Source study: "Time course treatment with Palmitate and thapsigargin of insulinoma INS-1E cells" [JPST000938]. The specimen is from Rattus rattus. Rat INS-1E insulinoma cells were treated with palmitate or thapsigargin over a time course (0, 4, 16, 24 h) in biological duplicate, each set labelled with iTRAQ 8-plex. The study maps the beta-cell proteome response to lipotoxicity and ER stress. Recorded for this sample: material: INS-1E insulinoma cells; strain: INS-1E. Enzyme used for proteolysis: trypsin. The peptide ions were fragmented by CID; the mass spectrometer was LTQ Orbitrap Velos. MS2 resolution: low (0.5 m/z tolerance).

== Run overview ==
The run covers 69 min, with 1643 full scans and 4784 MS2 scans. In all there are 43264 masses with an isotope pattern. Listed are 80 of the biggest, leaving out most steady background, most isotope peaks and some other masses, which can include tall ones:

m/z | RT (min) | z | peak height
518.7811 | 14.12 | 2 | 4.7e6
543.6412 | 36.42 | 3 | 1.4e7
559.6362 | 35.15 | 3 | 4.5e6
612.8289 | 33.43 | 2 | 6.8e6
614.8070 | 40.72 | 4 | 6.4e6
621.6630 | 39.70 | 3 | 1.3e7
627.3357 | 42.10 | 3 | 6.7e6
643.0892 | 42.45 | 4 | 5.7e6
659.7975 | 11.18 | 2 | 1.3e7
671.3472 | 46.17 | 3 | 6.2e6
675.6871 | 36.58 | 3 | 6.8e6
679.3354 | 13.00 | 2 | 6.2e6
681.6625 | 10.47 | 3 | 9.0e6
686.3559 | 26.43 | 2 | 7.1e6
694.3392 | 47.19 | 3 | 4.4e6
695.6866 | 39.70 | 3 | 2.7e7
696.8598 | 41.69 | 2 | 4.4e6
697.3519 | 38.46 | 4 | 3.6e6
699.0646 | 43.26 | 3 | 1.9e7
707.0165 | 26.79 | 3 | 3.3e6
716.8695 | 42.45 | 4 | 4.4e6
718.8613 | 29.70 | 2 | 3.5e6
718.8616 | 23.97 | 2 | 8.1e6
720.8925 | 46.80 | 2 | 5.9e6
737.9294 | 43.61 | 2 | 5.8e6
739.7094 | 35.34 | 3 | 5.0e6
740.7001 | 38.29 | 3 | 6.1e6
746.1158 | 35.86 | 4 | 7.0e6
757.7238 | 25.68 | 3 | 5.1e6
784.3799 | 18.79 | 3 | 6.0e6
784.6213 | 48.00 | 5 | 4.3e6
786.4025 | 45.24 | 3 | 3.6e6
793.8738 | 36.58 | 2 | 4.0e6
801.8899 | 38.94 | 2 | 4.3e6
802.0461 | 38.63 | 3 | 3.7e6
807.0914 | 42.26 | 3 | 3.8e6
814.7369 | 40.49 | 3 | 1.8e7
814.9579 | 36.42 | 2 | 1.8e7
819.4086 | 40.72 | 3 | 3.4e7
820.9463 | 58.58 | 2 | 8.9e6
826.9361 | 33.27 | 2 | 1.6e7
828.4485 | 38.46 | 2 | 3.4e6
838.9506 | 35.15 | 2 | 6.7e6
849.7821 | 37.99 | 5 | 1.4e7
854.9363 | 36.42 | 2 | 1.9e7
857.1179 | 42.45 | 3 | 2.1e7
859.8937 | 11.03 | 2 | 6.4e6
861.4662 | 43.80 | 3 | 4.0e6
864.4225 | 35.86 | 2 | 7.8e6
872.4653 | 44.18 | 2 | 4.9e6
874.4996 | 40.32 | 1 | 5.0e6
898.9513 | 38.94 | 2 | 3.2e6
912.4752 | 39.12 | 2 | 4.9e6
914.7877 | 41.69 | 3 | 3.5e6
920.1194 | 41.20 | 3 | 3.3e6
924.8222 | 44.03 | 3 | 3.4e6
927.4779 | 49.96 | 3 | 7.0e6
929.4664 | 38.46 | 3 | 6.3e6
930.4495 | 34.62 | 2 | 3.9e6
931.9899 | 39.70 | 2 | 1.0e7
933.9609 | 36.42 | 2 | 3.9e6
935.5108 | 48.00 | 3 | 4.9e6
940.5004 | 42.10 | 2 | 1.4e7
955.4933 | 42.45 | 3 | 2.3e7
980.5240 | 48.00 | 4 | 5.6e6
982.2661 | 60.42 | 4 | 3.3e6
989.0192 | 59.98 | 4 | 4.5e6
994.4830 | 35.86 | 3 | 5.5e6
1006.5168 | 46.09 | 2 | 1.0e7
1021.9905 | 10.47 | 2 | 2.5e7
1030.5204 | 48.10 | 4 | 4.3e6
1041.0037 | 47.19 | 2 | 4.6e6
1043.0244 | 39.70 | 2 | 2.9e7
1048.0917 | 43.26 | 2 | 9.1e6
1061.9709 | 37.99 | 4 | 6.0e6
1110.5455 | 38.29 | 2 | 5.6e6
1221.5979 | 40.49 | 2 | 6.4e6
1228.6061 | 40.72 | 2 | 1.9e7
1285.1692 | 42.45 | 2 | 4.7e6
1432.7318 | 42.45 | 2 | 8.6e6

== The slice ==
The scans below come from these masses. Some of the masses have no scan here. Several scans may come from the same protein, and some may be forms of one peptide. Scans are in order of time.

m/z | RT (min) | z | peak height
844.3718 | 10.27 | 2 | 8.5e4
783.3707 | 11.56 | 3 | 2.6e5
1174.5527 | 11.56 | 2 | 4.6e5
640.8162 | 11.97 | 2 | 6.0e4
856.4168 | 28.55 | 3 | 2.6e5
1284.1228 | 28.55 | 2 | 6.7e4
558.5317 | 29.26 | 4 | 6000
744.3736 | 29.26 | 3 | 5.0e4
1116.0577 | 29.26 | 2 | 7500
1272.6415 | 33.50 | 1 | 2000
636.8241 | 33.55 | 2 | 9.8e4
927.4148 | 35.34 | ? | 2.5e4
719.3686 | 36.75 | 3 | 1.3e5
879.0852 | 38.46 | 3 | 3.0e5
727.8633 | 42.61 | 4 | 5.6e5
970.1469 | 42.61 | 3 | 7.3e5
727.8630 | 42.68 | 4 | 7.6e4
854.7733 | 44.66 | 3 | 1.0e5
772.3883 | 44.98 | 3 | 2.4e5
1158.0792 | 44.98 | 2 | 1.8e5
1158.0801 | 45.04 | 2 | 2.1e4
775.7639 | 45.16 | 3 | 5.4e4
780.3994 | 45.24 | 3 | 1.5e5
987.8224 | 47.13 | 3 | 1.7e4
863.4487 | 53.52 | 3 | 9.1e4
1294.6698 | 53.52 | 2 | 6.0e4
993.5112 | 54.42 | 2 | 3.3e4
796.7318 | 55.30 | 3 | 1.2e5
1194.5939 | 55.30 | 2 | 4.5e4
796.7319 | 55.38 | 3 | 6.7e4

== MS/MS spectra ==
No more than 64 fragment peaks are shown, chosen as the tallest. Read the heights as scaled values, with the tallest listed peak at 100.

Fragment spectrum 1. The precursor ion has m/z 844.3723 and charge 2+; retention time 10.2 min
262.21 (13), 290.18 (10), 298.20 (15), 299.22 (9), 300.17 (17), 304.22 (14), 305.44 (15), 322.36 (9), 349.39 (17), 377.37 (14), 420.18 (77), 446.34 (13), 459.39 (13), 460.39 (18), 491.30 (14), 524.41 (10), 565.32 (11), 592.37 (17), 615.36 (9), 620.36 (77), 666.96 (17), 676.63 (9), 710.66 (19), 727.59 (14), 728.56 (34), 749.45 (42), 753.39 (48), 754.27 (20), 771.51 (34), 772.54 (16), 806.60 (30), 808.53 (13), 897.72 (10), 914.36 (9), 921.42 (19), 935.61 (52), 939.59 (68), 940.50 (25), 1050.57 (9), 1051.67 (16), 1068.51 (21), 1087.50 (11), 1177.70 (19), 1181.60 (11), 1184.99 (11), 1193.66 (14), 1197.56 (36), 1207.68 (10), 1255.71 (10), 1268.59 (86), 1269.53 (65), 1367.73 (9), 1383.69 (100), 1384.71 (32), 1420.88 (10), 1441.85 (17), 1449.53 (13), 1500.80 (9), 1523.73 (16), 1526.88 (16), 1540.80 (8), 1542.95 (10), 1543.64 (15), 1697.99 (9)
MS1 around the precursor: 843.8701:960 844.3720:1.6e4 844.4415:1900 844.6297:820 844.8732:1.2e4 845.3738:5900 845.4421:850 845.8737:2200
Matched peaks: 304.22 y(2) +ER, 565.32 y(4) +TC(+57.02), 753.39 y(6) +ST, 377.37 y(6)++, 939.59 y(8) +GE, 1068.51 y(9) +E, 1197.56 y(10) +E, 1268.59 y(11) +A, 420.18 b(1) +(+304.21)-D, 491.30 b(2) +A, 620.36 b(3) +E, 749.45 b(4) +E, 806.60 b(5) +G, 935.61 b(6) +E, 446.34 y(3)-H2O, 921.42 y(8)-H2O, 1050.57 y(9)-H2O, 592.37 a(3), 754.27 y(6) M+1, 940.50 y(8) M+1, 1269.53 y(11) M+1
Match: (+304.21)-DAEEGESTTC(+57.02)ER
Certainty: 99%
Other possibilities: none found

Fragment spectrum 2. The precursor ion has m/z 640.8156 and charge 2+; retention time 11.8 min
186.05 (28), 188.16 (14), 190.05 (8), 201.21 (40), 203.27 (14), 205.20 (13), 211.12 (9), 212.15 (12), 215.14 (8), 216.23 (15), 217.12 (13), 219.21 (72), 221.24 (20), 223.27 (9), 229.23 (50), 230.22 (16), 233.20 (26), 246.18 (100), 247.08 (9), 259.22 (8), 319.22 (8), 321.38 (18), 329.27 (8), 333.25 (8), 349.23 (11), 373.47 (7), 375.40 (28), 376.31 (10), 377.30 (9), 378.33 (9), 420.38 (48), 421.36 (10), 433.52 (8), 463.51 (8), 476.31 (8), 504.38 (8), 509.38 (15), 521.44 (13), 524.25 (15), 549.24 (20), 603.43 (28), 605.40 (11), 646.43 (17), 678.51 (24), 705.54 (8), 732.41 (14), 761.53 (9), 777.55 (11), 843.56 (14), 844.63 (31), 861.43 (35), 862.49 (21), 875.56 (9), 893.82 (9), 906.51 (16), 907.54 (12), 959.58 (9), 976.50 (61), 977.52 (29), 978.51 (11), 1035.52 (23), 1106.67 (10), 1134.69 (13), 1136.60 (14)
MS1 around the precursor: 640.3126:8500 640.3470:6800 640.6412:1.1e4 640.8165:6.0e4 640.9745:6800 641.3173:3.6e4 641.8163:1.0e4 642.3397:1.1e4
Matched peaks: 246.18 y(2) +AR, 375.40 y(3) +E, 504.38 y(4) +E, 603.43 y(5) +V, 732.41 y(6) +E, 861.43 y(7) +E, 420.38 b(1) +(+304.21)-D, 549.24 b(2) +E, 678.51 b(3) +E, 777.55 b(4) +V, 906.51 b(5) +E, 1035.52 b(6) +E, 1106.67 b(7) +A, 229.23 y(2)-NH3, 521.44 a(2), 376.31 y(3) M+1, 421.36 b(1) M+1, 862.49 y(7) M+1, 907.54 b(5) M+1
Match: (+304.21)-DEEVEEAR
Certainty: 99%
Other possibilities: none found

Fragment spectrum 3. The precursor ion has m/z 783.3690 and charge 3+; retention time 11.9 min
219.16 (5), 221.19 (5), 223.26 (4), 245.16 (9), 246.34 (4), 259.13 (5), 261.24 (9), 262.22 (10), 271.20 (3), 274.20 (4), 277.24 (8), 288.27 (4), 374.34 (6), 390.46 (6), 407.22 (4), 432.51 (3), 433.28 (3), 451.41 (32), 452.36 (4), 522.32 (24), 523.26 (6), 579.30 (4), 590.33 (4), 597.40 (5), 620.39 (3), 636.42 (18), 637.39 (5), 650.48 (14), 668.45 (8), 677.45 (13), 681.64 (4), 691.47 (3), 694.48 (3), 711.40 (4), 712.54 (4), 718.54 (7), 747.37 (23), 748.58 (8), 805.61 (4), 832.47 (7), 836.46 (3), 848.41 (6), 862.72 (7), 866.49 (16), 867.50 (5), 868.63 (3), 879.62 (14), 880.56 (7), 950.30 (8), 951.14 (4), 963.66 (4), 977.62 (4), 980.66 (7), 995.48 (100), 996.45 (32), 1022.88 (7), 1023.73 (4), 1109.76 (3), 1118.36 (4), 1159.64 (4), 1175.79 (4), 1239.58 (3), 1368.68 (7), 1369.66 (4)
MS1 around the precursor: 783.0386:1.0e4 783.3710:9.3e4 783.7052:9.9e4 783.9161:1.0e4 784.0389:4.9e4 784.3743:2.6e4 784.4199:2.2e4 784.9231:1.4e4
Matched peaks: 451.41 y(1) +K(+304.21), 522.32 y(2) +A, 636.42 y(3) +N, 879.62 y(5) +DQ, 980.66 y(6) +T, 1109.76 y(7) +E, 677.45 y(9)++ +PM(+15.99), 261.24 b(2)++ +(+304.21)-SE, 650.48 b(3) +E, 866.49 b(5) +SE, 995.48 b(6) +E, 1239.58 b(8) +PM(+15.99), 1368.68 b(9) +E, 747.37 y(4)-NH3, 963.66 y(6)-NH3, 452.36 y(1) M+1, 523.26 y(2) M+1, 637.39 y(3) M+1, 867.50 b(5) M+1, 880.56 y(5) M+1, 996.45 b(6) M+1, 1369.66 b(9) M+1
Match: (+304.21)-SEESEEPM(+15.99)ETDQNAK(+304.21)
Certainty: 99%
Other possibilities: none found

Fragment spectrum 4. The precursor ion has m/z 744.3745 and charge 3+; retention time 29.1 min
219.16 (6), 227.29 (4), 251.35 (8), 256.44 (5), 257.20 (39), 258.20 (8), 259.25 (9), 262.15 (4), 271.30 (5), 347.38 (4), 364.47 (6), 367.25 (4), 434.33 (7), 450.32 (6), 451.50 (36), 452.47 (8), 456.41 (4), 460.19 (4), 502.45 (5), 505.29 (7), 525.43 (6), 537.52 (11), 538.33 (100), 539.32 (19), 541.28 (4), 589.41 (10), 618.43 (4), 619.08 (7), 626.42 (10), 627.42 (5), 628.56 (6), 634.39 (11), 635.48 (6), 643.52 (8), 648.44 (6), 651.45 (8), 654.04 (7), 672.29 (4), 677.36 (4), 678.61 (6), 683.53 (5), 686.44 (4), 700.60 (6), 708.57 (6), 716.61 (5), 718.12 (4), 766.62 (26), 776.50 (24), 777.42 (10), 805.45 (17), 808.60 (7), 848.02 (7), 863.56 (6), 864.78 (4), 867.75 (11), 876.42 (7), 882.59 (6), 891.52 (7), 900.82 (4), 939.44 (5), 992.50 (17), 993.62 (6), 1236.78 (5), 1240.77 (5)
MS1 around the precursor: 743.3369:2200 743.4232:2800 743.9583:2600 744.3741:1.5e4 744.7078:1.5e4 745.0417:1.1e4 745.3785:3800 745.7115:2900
Matched peaks: 451.50 y(1) +K(+304.21), 538.33 y(2) +S, 651.45 y(3) +I, 766.62 y(4) +D, 867.75 y(5) +T, 505.29 b(2) +(+304.21)-EA, 634.39 b(3) +E, 776.50 b(5) +AA, 863.56 b(6) +S, 992.50 b(7) +E, 618.43 b(9)++ +NE, 452.47 y(1) M+1, 539.32 y(2) M+1, 635.48 b(3) M+1, 777.42 b(5) M+1, 993.62 b(7) M+1
Match: (+304.21)-EAEAASENEETDISK(+304.21)
Certainty: 99%
Other possibilities: none found

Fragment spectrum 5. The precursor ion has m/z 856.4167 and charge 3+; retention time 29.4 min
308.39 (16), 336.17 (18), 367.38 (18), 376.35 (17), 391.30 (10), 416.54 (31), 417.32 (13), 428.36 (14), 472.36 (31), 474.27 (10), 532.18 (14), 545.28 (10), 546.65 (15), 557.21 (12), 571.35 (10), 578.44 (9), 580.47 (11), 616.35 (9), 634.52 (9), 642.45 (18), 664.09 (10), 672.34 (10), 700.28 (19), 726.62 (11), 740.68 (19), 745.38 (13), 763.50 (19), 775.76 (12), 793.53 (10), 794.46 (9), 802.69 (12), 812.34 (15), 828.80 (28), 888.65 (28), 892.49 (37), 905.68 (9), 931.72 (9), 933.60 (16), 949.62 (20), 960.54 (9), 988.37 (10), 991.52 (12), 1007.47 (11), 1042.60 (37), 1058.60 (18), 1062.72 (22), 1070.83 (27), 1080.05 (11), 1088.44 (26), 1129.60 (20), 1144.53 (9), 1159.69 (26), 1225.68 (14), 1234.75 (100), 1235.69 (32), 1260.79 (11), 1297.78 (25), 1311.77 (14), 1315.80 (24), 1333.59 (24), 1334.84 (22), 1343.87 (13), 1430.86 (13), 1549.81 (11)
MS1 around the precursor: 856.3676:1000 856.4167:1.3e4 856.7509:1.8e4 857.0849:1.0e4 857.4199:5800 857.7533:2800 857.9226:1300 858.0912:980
Matched peaks: 634.52 y(6), 763.50 y(7) +E, 892.49 y(8) +E, 949.62 y(9) +G, 1333.59 y(13), 933.60 b(6), 1062.72 b(7) +E, 1234.75 b(9) +GD, 905.68 a(6), 1235.69 b(9) M+1
Match: (+304.21)-LQAQTSEGDPGTEGEEGTTTVR
Certainty: 90%
Other possibilities: none found

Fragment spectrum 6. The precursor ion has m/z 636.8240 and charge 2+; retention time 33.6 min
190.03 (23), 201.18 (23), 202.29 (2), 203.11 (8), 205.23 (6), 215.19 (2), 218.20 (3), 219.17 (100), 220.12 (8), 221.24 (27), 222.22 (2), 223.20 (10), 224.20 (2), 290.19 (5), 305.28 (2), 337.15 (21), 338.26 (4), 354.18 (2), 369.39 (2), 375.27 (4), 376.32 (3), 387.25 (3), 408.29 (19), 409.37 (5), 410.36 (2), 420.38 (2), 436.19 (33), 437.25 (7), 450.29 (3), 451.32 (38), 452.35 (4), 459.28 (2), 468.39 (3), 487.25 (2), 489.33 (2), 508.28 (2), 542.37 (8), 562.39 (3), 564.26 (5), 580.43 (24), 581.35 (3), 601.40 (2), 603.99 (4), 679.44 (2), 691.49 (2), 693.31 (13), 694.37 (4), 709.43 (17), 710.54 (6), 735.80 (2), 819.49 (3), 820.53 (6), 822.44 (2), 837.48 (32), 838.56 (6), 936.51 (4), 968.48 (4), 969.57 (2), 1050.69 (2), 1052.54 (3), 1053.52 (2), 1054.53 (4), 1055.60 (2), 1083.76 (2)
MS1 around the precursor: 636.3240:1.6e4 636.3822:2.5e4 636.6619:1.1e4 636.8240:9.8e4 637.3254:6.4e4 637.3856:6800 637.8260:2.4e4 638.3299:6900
Matched peaks: 451.32 y(1) +K(+304.21), 580.43 y(2) +E, 709.43 y(3) +E, 837.48 y(4) +Q, 936.51 y(5) +V, 1083.76 y(6) +F, 542.37 y(6)++, 190.03 b(1) +(+42.01)-M(+15.99), 337.15 b(2) +F, 436.19 b(3) +V, 564.26 b(4) +Q, 693.31 b(5) +E, 822.44 b(6) +E, 562.39 y(2)-H2O, 819.49 y(4)-H2O, 820.53 y(4)-NH3, 408.29 a(3), 437.25 b(3) M+1, 452.35 y(1) M+1, 581.35 y(2) M+1, 694.37 b(5) M+1, 710.54 y(3) M+1, 838.56 y(4) M+1
Match: (+42.01)-M(+15.99)FVQEEK(+304.21)
Certainty: 99%
Other possibilities: none found

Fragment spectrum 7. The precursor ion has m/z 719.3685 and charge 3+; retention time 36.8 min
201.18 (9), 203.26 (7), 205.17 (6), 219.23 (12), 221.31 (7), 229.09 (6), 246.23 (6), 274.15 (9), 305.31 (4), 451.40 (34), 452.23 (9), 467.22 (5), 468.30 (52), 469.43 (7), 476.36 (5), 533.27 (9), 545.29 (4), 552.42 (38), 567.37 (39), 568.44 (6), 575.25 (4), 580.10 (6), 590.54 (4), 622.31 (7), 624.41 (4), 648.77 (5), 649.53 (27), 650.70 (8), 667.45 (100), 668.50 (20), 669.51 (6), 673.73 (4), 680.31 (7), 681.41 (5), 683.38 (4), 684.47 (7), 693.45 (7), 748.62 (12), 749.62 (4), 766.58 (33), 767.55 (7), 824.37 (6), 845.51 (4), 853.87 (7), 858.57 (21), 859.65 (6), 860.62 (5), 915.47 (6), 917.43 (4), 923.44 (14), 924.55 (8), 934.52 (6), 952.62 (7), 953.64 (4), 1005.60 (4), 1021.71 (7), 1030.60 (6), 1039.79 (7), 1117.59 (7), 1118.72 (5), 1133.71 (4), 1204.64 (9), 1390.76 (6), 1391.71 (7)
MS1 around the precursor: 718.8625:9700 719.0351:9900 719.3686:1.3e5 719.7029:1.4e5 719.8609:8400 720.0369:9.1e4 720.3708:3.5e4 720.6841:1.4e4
Matched peaks: 451.40 y(1) +K(+304.21), 552.42 y(2) +T, 667.45 y(3) +D, 766.58 y(4) +V, 952.62 y(6) +GE, 468.30 b(1) +(+304.21)-Y, 567.37 b(2) +V, 624.41 b(3) +G, 858.57 b(5) +SF, 915.47 b(6) +G, 1030.60 b(7) +N(+0.98), 1117.59 b(8) +S, 1204.64 b(9) +S, 1390.76 b(11) +GE, 748.62 y(4)-H2O, 934.52 y(6)-H2O, 693.45 b(4)-H2O, 622.31 b(10)-H2O++, 649.53 y(3)-H2O or y(10)++, 452.23 y(1) M+1, 469.43 b(1) M+1, 568.44 b(2) M+1, 668.50 y(3) M+1, 749.62 y(4)-H2O M+1, 767.55 y(4) M+1, 859.65 b(5) M+1, 953.64 y(6) M+1, 1118.72 b(8) M+1
Match: (+304.21)-YVGSFGN(+0.98)SSGEVDTK(+304.21)
Certainty: 98%
Other possibilities: none found

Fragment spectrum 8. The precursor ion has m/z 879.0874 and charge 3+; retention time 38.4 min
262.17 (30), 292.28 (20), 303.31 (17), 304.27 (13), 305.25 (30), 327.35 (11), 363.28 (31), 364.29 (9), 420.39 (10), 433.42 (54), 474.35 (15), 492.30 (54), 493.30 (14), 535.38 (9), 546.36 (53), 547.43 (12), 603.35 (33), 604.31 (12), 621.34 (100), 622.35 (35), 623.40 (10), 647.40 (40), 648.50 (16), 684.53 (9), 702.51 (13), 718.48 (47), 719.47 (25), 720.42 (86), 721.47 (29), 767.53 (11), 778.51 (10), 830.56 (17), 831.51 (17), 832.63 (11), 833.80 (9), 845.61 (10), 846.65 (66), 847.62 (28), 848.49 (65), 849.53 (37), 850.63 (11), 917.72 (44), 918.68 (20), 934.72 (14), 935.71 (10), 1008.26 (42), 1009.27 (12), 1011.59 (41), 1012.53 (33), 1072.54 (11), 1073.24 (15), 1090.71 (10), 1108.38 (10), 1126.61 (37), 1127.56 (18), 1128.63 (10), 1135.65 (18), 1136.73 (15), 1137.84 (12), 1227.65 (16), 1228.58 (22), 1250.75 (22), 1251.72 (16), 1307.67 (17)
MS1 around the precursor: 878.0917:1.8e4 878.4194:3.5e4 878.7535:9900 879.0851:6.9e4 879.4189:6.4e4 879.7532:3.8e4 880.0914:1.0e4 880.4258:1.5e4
Matched peaks: 262.17 y(2) +SR, 363.28 y(3) +T, 492.30 y(4) +E, 621.34 y(5) +E, 720.42 y(6) +V, 848.49 y(7) +Q, 1011.59 y(8) +Y, 1126.61 y(9) +D, 1227.65 y(10) +T, 433.42 b(1) +(+304.21)-Q, 546.36 b(2) +I, 647.40 b(3) +T, 718.48 b(4) +A, 846.65 b(5) +Q, 917.72 b(6) +A, 1135.65 b(7) +W(+31.99), 1250.75 b(8) +D, 1307.67 b(9) +G, 1008.26 b(15)++, 1072.54 b(16)++ +E, 474.35 y(4)-H2O, 603.35 y(5)-H2O, 684.53 y(12)-H2O++, 364.29 y(3) M+1, 493.30 y(4) M+1, 547.43 b(2) M+1, 622.35 y(5) M+1, 648.50 b(3) M+1, 719.47 b(4) M+1, 721.47 y(6) M+1, 847.62 b(5) M+1, 849.53 y(7) M+1, 918.68 b(6) M+1, 1012.53 y(8) M+1, 1127.56 y(9) M+1, 1136.73 b(7) M+1, 1251.72 b(8) M+1
Match: (+304.21)-QITAQAW(+31.99)DGTTDYQVEETSR
Certainty: 90%
Other possibilities: none found

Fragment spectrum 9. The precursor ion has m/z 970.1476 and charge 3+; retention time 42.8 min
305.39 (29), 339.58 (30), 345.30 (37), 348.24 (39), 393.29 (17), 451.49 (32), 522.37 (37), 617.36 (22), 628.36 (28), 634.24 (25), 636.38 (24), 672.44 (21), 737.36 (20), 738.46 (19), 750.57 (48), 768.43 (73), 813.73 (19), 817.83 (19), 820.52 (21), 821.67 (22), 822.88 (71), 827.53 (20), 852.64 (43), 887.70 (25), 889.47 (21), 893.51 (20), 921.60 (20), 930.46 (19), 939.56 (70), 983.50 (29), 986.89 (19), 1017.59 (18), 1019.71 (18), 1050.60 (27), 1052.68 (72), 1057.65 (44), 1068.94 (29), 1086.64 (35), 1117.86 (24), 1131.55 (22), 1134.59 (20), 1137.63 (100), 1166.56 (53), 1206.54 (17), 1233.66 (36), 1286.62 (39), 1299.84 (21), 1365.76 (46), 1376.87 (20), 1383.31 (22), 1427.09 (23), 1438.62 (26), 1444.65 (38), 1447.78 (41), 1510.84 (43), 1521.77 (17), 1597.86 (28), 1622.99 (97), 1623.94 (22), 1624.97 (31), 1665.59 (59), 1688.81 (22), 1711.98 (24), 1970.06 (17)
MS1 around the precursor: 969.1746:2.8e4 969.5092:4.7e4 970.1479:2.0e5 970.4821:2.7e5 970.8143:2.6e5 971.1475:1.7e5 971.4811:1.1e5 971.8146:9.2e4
Matched peaks: 451.49 y(1) +K(+304.21), 522.37 y(2) +A, 737.36 y(4) +NT, 852.64 y(5) +D, 939.56 y(6) +S, 1052.68 y(7) +L, 1286.62 y(9) +SM(+15.99), 1137.63 b(8), 1438.62 b(11) +DEG, 1622.99 b(13) +AI, 1970.06 b(16) +SM(+15.99)L, 1086.64 b(18)++ +SD, 921.60 y(6)-H2O, 1134.59 b(19)-H2O++, 1623.94 b(13) M+1
Match: (+304.21)-SIM(+15.99)GLEGEDEGAISM(+15.99)LSDNTAK(+304.21)
Certainty: 90%
Other possibilities: none found

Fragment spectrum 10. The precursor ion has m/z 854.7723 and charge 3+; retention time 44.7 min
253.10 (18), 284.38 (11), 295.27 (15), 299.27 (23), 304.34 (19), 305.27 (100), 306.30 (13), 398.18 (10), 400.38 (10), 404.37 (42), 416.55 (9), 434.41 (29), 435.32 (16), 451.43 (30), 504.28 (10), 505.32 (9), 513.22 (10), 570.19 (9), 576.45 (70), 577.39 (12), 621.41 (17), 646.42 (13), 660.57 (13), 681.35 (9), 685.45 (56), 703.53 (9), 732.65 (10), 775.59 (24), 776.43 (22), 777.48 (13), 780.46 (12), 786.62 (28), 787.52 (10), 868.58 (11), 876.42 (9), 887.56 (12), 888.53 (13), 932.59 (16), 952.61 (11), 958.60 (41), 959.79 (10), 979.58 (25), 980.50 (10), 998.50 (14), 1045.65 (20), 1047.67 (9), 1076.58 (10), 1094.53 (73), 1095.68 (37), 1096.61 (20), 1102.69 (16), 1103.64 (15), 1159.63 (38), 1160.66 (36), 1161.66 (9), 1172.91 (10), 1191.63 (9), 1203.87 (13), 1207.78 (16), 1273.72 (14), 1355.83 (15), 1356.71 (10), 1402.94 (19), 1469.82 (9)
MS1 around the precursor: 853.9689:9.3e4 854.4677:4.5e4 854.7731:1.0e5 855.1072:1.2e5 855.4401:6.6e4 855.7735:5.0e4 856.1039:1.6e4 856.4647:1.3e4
Matched peaks: 451.43 y(1) +K(+304.21), 685.45 y(3) +SM(+15.99), 979.58 y(5) +FM(+15.99), 1094.53 y(6) +D, 1207.78 y(7) +L, 404.37 b(1) +(+304.21)-V, 576.45 b(3) +GD, 786.62 b(5) +PL, 958.60 b(7) +GD, 1045.65 b(8) +S, 1102.69 b(9) +G, 1159.63 b(10) +G, 1355.83 b(12) +PV, 434.41 y(1)-NH3, 1076.58 y(6)-H2O, 1047.67 b(18)-H2O++, 577.39 b(3) M+1, 787.52 b(5) M+1, 959.79 b(7) M+1, 980.50 y(5) M+1, 1095.68 y(6) M+1, 1356.71 b(12) M+1
Match: (+304.21)-VGDPLGDSGGPVLDFM(+15.99)SM(+15.99)K(+304.21)
Certainty: 99%
Other possibilities: none found

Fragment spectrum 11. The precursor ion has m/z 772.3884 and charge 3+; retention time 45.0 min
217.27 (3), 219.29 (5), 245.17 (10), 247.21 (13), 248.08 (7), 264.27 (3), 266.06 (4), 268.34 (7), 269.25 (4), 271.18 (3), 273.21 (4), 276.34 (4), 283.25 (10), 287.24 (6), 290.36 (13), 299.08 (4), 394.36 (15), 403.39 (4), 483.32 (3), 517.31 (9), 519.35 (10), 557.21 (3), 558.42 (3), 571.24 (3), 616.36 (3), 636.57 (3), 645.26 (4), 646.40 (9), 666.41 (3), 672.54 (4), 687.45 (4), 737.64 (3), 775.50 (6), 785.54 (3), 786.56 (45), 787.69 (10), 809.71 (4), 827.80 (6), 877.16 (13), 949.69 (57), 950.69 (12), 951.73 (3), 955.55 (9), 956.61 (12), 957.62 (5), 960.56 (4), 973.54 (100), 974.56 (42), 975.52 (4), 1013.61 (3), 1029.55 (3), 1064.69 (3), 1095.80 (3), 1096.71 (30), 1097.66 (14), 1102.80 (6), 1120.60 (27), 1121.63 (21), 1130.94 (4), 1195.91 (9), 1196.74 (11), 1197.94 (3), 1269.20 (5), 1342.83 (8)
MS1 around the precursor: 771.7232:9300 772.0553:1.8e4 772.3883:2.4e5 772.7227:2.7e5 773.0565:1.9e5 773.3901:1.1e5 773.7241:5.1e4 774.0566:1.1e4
Matched peaks: 290.36 y(2) +DR, 403.39 y(3) +I, 517.31 y(4) +N, 646.40 y(5) +E, 775.50 y(6) +E, 973.54 y(8) +PT, 1120.60 y(9) +M(+15.99), 519.35 b(2) +(+304.21)-DV, 616.36 b(3) +P, 687.45 b(4) +A, 786.56 b(5) +V, 949.69 b(6) +Y, 1096.71 b(7) +F, 1195.91 b(8) +V, 1342.83 b(9) +M(+15.99), 1013.61 b(15)++, 273.21 y(2)-NH3, 955.55 y(8)-H2O, 956.61 y(8)-NH3 or b(14)++, 787.69 b(5) M+1, 950.69 b(6) M+1, 974.56 y(8) M+1, 1097.66 b(7) M+1, 1121.63 y(9) M+1
Match: (+304.21)-DVPAVYFVM(+15.99)PTEENIDR
Certainty: 99%
Other possibilities: none found

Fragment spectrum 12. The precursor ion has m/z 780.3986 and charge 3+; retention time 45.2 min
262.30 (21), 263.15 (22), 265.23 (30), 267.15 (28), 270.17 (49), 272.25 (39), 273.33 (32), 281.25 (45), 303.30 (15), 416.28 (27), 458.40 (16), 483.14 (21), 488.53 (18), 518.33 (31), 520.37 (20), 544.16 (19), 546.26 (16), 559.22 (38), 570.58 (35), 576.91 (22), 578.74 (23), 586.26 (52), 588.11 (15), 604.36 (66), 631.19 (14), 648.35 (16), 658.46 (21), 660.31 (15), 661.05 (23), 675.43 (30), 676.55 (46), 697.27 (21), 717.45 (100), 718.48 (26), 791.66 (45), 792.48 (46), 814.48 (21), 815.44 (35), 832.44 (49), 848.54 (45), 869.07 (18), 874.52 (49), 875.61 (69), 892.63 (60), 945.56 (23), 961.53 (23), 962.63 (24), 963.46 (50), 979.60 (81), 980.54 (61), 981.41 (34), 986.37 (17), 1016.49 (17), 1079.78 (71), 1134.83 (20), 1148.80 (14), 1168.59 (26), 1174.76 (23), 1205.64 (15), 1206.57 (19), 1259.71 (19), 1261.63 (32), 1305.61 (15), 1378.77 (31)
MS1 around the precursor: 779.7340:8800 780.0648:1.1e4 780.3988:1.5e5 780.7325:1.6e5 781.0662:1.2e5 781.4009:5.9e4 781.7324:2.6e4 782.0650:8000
Matched peaks: 604.36 y(5), 717.45 y(6) +I, 832.44 y(7) +D, 979.60 y(8) +F, 1305.61 y(12), 520.37 b(3) +(+304.21)-GTG, 676.55 b(5) +GV, 791.66 b(6) +D, 892.63 b(7) +T, 963.46 b(8) +A, 559.22 b(10)++ +AT(-18.01), 1174.76 b(11) +G, 588.11 b(11)++, 1261.63 b(12) +S, 631.19 b(12)++, 814.48 y(7)-H2O, 961.53 y(8)-H2O, 1205.64 y(11)-NH3, 658.46 b(5)-H2O, 874.52 b(7)-H2O, 945.56 b(8)-H2O, 648.35 a(5), 1016.49 b(9)-H2O or b(19)-H2O++, 718.48 y(6) M+1, 980.54 y(8) M+1
Match: (+304.21)-GTGGVDTAAT(-18.01)GSVFDISNLDR
Certainty: 65%
Other possibilities: (+304.21)-GTGGVDT(-18.01)AATGSVFDISNLDR (confidence 15%); something unlisted (confidence 20%)
The site of the modification is ambiguous.

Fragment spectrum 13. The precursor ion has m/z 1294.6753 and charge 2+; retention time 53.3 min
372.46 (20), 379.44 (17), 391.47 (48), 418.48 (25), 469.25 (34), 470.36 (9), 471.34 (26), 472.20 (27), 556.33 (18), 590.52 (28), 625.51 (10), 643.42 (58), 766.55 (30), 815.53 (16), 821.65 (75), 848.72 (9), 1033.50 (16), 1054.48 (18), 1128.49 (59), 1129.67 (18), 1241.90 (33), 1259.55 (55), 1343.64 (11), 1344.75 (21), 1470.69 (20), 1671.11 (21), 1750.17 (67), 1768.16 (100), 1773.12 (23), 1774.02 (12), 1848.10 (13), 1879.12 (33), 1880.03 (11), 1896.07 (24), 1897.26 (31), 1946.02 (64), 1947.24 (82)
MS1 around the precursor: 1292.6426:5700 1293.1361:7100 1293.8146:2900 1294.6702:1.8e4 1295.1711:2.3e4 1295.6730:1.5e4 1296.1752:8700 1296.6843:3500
Matched peaks: 643.42 y(5), 815.53 y(7) +GD, 1671.11 y(15), 1768.16 y(16) +P, 1896.07 y(17) +Q, 418.48 b(1) +(+304.21)-L, 821.65 b(4) +C(+57.02)DQ, 1128.49 b(7) +PPL, 1946.02 b(15), 625.51 y(5)-H2O, 1343.64 y(12)-H2O, 1344.75 y(12)-NH3, 1879.12 y(17)-NH3, 1129.67 b(7) M+1, 1880.03 y(17)-NH3 M+1, 1897.26 y(17) M+1
Match: (+304.21)-LC(+57.02)DQPPLVQAIFSGDPEEIR
Certainty: 90%
Other possibilities: none found

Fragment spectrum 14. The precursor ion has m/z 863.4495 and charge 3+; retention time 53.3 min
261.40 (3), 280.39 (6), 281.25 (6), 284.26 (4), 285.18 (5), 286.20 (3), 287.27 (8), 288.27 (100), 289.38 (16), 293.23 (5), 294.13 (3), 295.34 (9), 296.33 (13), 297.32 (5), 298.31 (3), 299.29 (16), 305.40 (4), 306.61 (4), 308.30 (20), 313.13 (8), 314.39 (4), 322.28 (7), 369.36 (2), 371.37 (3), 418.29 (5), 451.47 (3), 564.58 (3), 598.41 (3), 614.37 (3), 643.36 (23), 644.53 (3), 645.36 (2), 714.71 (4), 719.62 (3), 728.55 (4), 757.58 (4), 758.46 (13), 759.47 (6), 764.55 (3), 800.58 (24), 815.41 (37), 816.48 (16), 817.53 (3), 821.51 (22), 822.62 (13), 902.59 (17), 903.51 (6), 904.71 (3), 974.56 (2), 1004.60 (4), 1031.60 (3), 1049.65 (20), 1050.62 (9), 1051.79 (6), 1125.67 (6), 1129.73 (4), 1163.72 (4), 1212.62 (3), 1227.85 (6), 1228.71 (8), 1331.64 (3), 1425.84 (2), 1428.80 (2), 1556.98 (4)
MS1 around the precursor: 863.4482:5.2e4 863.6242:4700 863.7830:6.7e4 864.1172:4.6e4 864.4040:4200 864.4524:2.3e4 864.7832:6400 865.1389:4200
The same neutral mass as scan 13, in a different charge state and at about the same time. Shared peaks include that scan's b(1), b(4), y(5) and y(7).
Matched peaks: 288.27 y(2) +IR, 643.36 y(5) +PEE, 322.28 y(5)++, 758.46 y(6) +D, 815.41 y(7) +G, 902.59 y(8) +S, 1049.65 y(9) +F, 418.29 b(1) +(+304.21)-L, 821.51 b(4) +C(+57.02)DQ, 1227.85 b(8), 1031.60 y(9)-H2O, 644.53 y(5) M+1, 759.47 y(6) M+1, 816.48 y(7) M+1, 822.62 b(4) M+1, 903.51 y(8) M+1, 1050.62 y(9) M+1
Match: (+304.21)-LC(+57.02)DQPPLVQAIFSGDPEEIR
Certainty: 90%
Other possibilities: none found

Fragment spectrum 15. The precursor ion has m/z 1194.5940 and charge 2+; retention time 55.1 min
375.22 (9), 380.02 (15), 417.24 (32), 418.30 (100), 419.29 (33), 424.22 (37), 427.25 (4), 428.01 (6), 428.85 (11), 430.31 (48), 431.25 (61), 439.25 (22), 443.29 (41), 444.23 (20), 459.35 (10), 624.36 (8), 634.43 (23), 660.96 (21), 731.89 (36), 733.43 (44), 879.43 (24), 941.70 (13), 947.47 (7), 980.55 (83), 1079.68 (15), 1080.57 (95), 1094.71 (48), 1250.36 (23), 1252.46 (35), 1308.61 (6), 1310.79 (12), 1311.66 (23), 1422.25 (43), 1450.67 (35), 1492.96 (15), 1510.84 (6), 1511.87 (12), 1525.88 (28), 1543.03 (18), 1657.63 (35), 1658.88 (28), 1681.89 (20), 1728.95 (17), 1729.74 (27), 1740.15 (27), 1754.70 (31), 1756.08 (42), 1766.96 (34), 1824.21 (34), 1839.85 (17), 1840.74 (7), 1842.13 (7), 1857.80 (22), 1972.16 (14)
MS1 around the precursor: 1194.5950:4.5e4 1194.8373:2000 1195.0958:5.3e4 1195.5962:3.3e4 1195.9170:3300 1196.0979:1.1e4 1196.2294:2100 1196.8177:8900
Matched peaks: 634.43 y(5), 733.43 y(6) +V, 1080.57 y(9) +SLF, 1310.79 y(11) +DD, 1510.84 y(13) +AE, 1657.63 y(14) +F, 1728.95 y(15) +A, 1857.80 y(16) +E, 418.30 b(1) +(+304.21)-I, 1308.61 b(9), 1754.70 b(13), 375.22 y(3)-NH3, 1839.85 y(16)-H2O, 419.29 b(1) M+1
Match: (+304.21)-ILEAFAEDDSLFVQNC(+57.02)GR
Certainty: 99%
Other possibilities: none found

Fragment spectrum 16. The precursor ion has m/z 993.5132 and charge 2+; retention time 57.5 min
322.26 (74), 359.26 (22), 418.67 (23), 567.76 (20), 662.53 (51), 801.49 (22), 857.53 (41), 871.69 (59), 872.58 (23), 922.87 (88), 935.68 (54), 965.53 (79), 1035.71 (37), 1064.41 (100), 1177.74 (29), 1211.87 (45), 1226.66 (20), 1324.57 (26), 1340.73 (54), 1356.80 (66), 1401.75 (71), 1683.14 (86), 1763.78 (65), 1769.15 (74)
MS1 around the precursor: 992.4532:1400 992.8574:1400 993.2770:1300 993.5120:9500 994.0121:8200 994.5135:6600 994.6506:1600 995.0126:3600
Matched peaks: no ion series assigned
Match: not identified

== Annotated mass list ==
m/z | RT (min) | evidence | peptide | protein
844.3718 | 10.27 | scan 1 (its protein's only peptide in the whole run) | (+304.21)-DAEEGESTTC(+57.02)ER | Syne2 (rests on one peptide)
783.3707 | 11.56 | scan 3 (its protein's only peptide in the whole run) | (+304.21)-SEESEEPM(+15.99)ETDQNAK(+304.21) | Hspa4 (rests on one peptide)
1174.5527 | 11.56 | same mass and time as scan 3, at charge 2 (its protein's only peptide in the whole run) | (+304.21)-SEESEEPM(+15.99)ETDQNAK(+304.21) | Hspa4 (rests on one peptide)
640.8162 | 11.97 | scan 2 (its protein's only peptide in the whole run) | (+304.21)-DEEVEEAR | Myo18a (rests on one peptide)
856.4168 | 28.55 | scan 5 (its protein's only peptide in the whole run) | (+304.21)-LQAQTSEGDPGTEGEEGTTTVR | Mepce (rests on one peptide)
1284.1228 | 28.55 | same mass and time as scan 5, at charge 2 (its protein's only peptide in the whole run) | (+304.21)-LQAQTSEGDPGTEGEEGTTTVR | Mepce (rests on one peptide)
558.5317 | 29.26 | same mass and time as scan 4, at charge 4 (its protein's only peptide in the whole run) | (+304.21)-EAEAASENEETDISK(+304.21) | Fryl (rests on one peptide)
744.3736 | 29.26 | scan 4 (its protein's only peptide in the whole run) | (+304.21)-EAEAASENEETDISK(+304.21) | Fryl (rests on one peptide)
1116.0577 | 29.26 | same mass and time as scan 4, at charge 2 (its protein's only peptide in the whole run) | (+304.21)-EAEAASENEETDISK(+304.21) | Fryl (rests on one peptide)
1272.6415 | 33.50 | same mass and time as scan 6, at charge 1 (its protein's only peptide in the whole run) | (+42.01)-M(+15.99)FVQEEK(+304.21) | Ubac1 (rests on one peptide)
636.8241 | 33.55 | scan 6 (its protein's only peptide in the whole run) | (+42.01)-M(+15.99)FVQEEK(+304.21) | Ubac1 (rests on one peptide)
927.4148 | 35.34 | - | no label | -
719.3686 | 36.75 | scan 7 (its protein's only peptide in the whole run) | (+304.21)-YVGSFGN(+0.98)SSGEVDTK(+304.21) | Cwf19l1 (rests on one peptide)
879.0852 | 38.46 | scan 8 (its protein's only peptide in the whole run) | (+304.21)-QITAQAW(+31.99)DGTTDYQVEETSR | Htatsf1 (rests on one peptide)
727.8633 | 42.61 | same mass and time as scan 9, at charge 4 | (+304.21)-SIM(+15.99)GLEGEDEGAISM(+15.99)LSDNTAK(+304.21) | Scfd1
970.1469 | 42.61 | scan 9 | (+304.21)-SIM(+15.99)GLEGEDEGAISM(+15.99)LSDNTAK(+304.21) | Scfd1
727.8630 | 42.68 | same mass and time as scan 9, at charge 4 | (+304.21)-SIM(+15.99)GLEGEDEGAISM(+15.99)LSDNTAK(+304.21) | Scfd1
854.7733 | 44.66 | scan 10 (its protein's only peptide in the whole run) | (+304.21)-VGDPLGDSGGPVLDFM(+15.99)SM(+15.99)K(+304.21) | Brd9 (rests on one peptide)
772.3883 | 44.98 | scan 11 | (+304.21)-DVPAVYFVM(+15.99)PTEENIDR | Scfd1
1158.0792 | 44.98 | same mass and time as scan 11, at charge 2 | (+304.21)-DVPAVYFVM(+15.99)PTEENIDR | Scfd1
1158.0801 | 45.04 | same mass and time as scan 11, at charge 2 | (+304.21)-DVPAVYFVM(+15.99)PTEENIDR | Scfd1
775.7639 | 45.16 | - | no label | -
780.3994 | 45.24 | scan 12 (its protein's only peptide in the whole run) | (+304.21)-GTGGVDTAAT(-18.01)GSVFDISNLDR (uncertain) | Ckmt1, if the peptide is right (rests on one peptide)
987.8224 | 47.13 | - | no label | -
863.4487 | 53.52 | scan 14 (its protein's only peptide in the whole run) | (+304.21)-LC(+57.02)DQPPLVQAIFSGDPEEIR | Uncharacterized protein RGD1561893_predicted (A6IP01) (rests on one peptide)
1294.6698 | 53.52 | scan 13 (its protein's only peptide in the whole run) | (+304.21)-LC(+57.02)DQPPLVQAIFSGDPEEIR | Uncharacterized protein RGD1561893_predicted (A6IP01) (rests on one peptide)
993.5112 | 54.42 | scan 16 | no label | -
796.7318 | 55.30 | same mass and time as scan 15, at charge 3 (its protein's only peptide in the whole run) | (+304.21)-ILEAFAEDDSLFVQNC(+57.02)GR | Prex1 (rests on one peptide)
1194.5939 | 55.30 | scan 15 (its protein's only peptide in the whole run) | (+304.21)-ILEAFAEDDSLFVQNC(+57.02)GR | Prex1 (rests on one peptide)
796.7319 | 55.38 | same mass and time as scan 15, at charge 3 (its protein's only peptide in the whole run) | (+304.21)-ILEAFAEDDSLFVQNC(+57.02)GR | Prex1 (rests on one peptide)

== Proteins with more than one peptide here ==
- Scans 9 and 11: 2 peptides of Sec1 family domain-containing protein 1 (Scfd1, Q62991, Rattus norvegicus). These scans cover residues 80-96 and 355-376 of its 637 residues.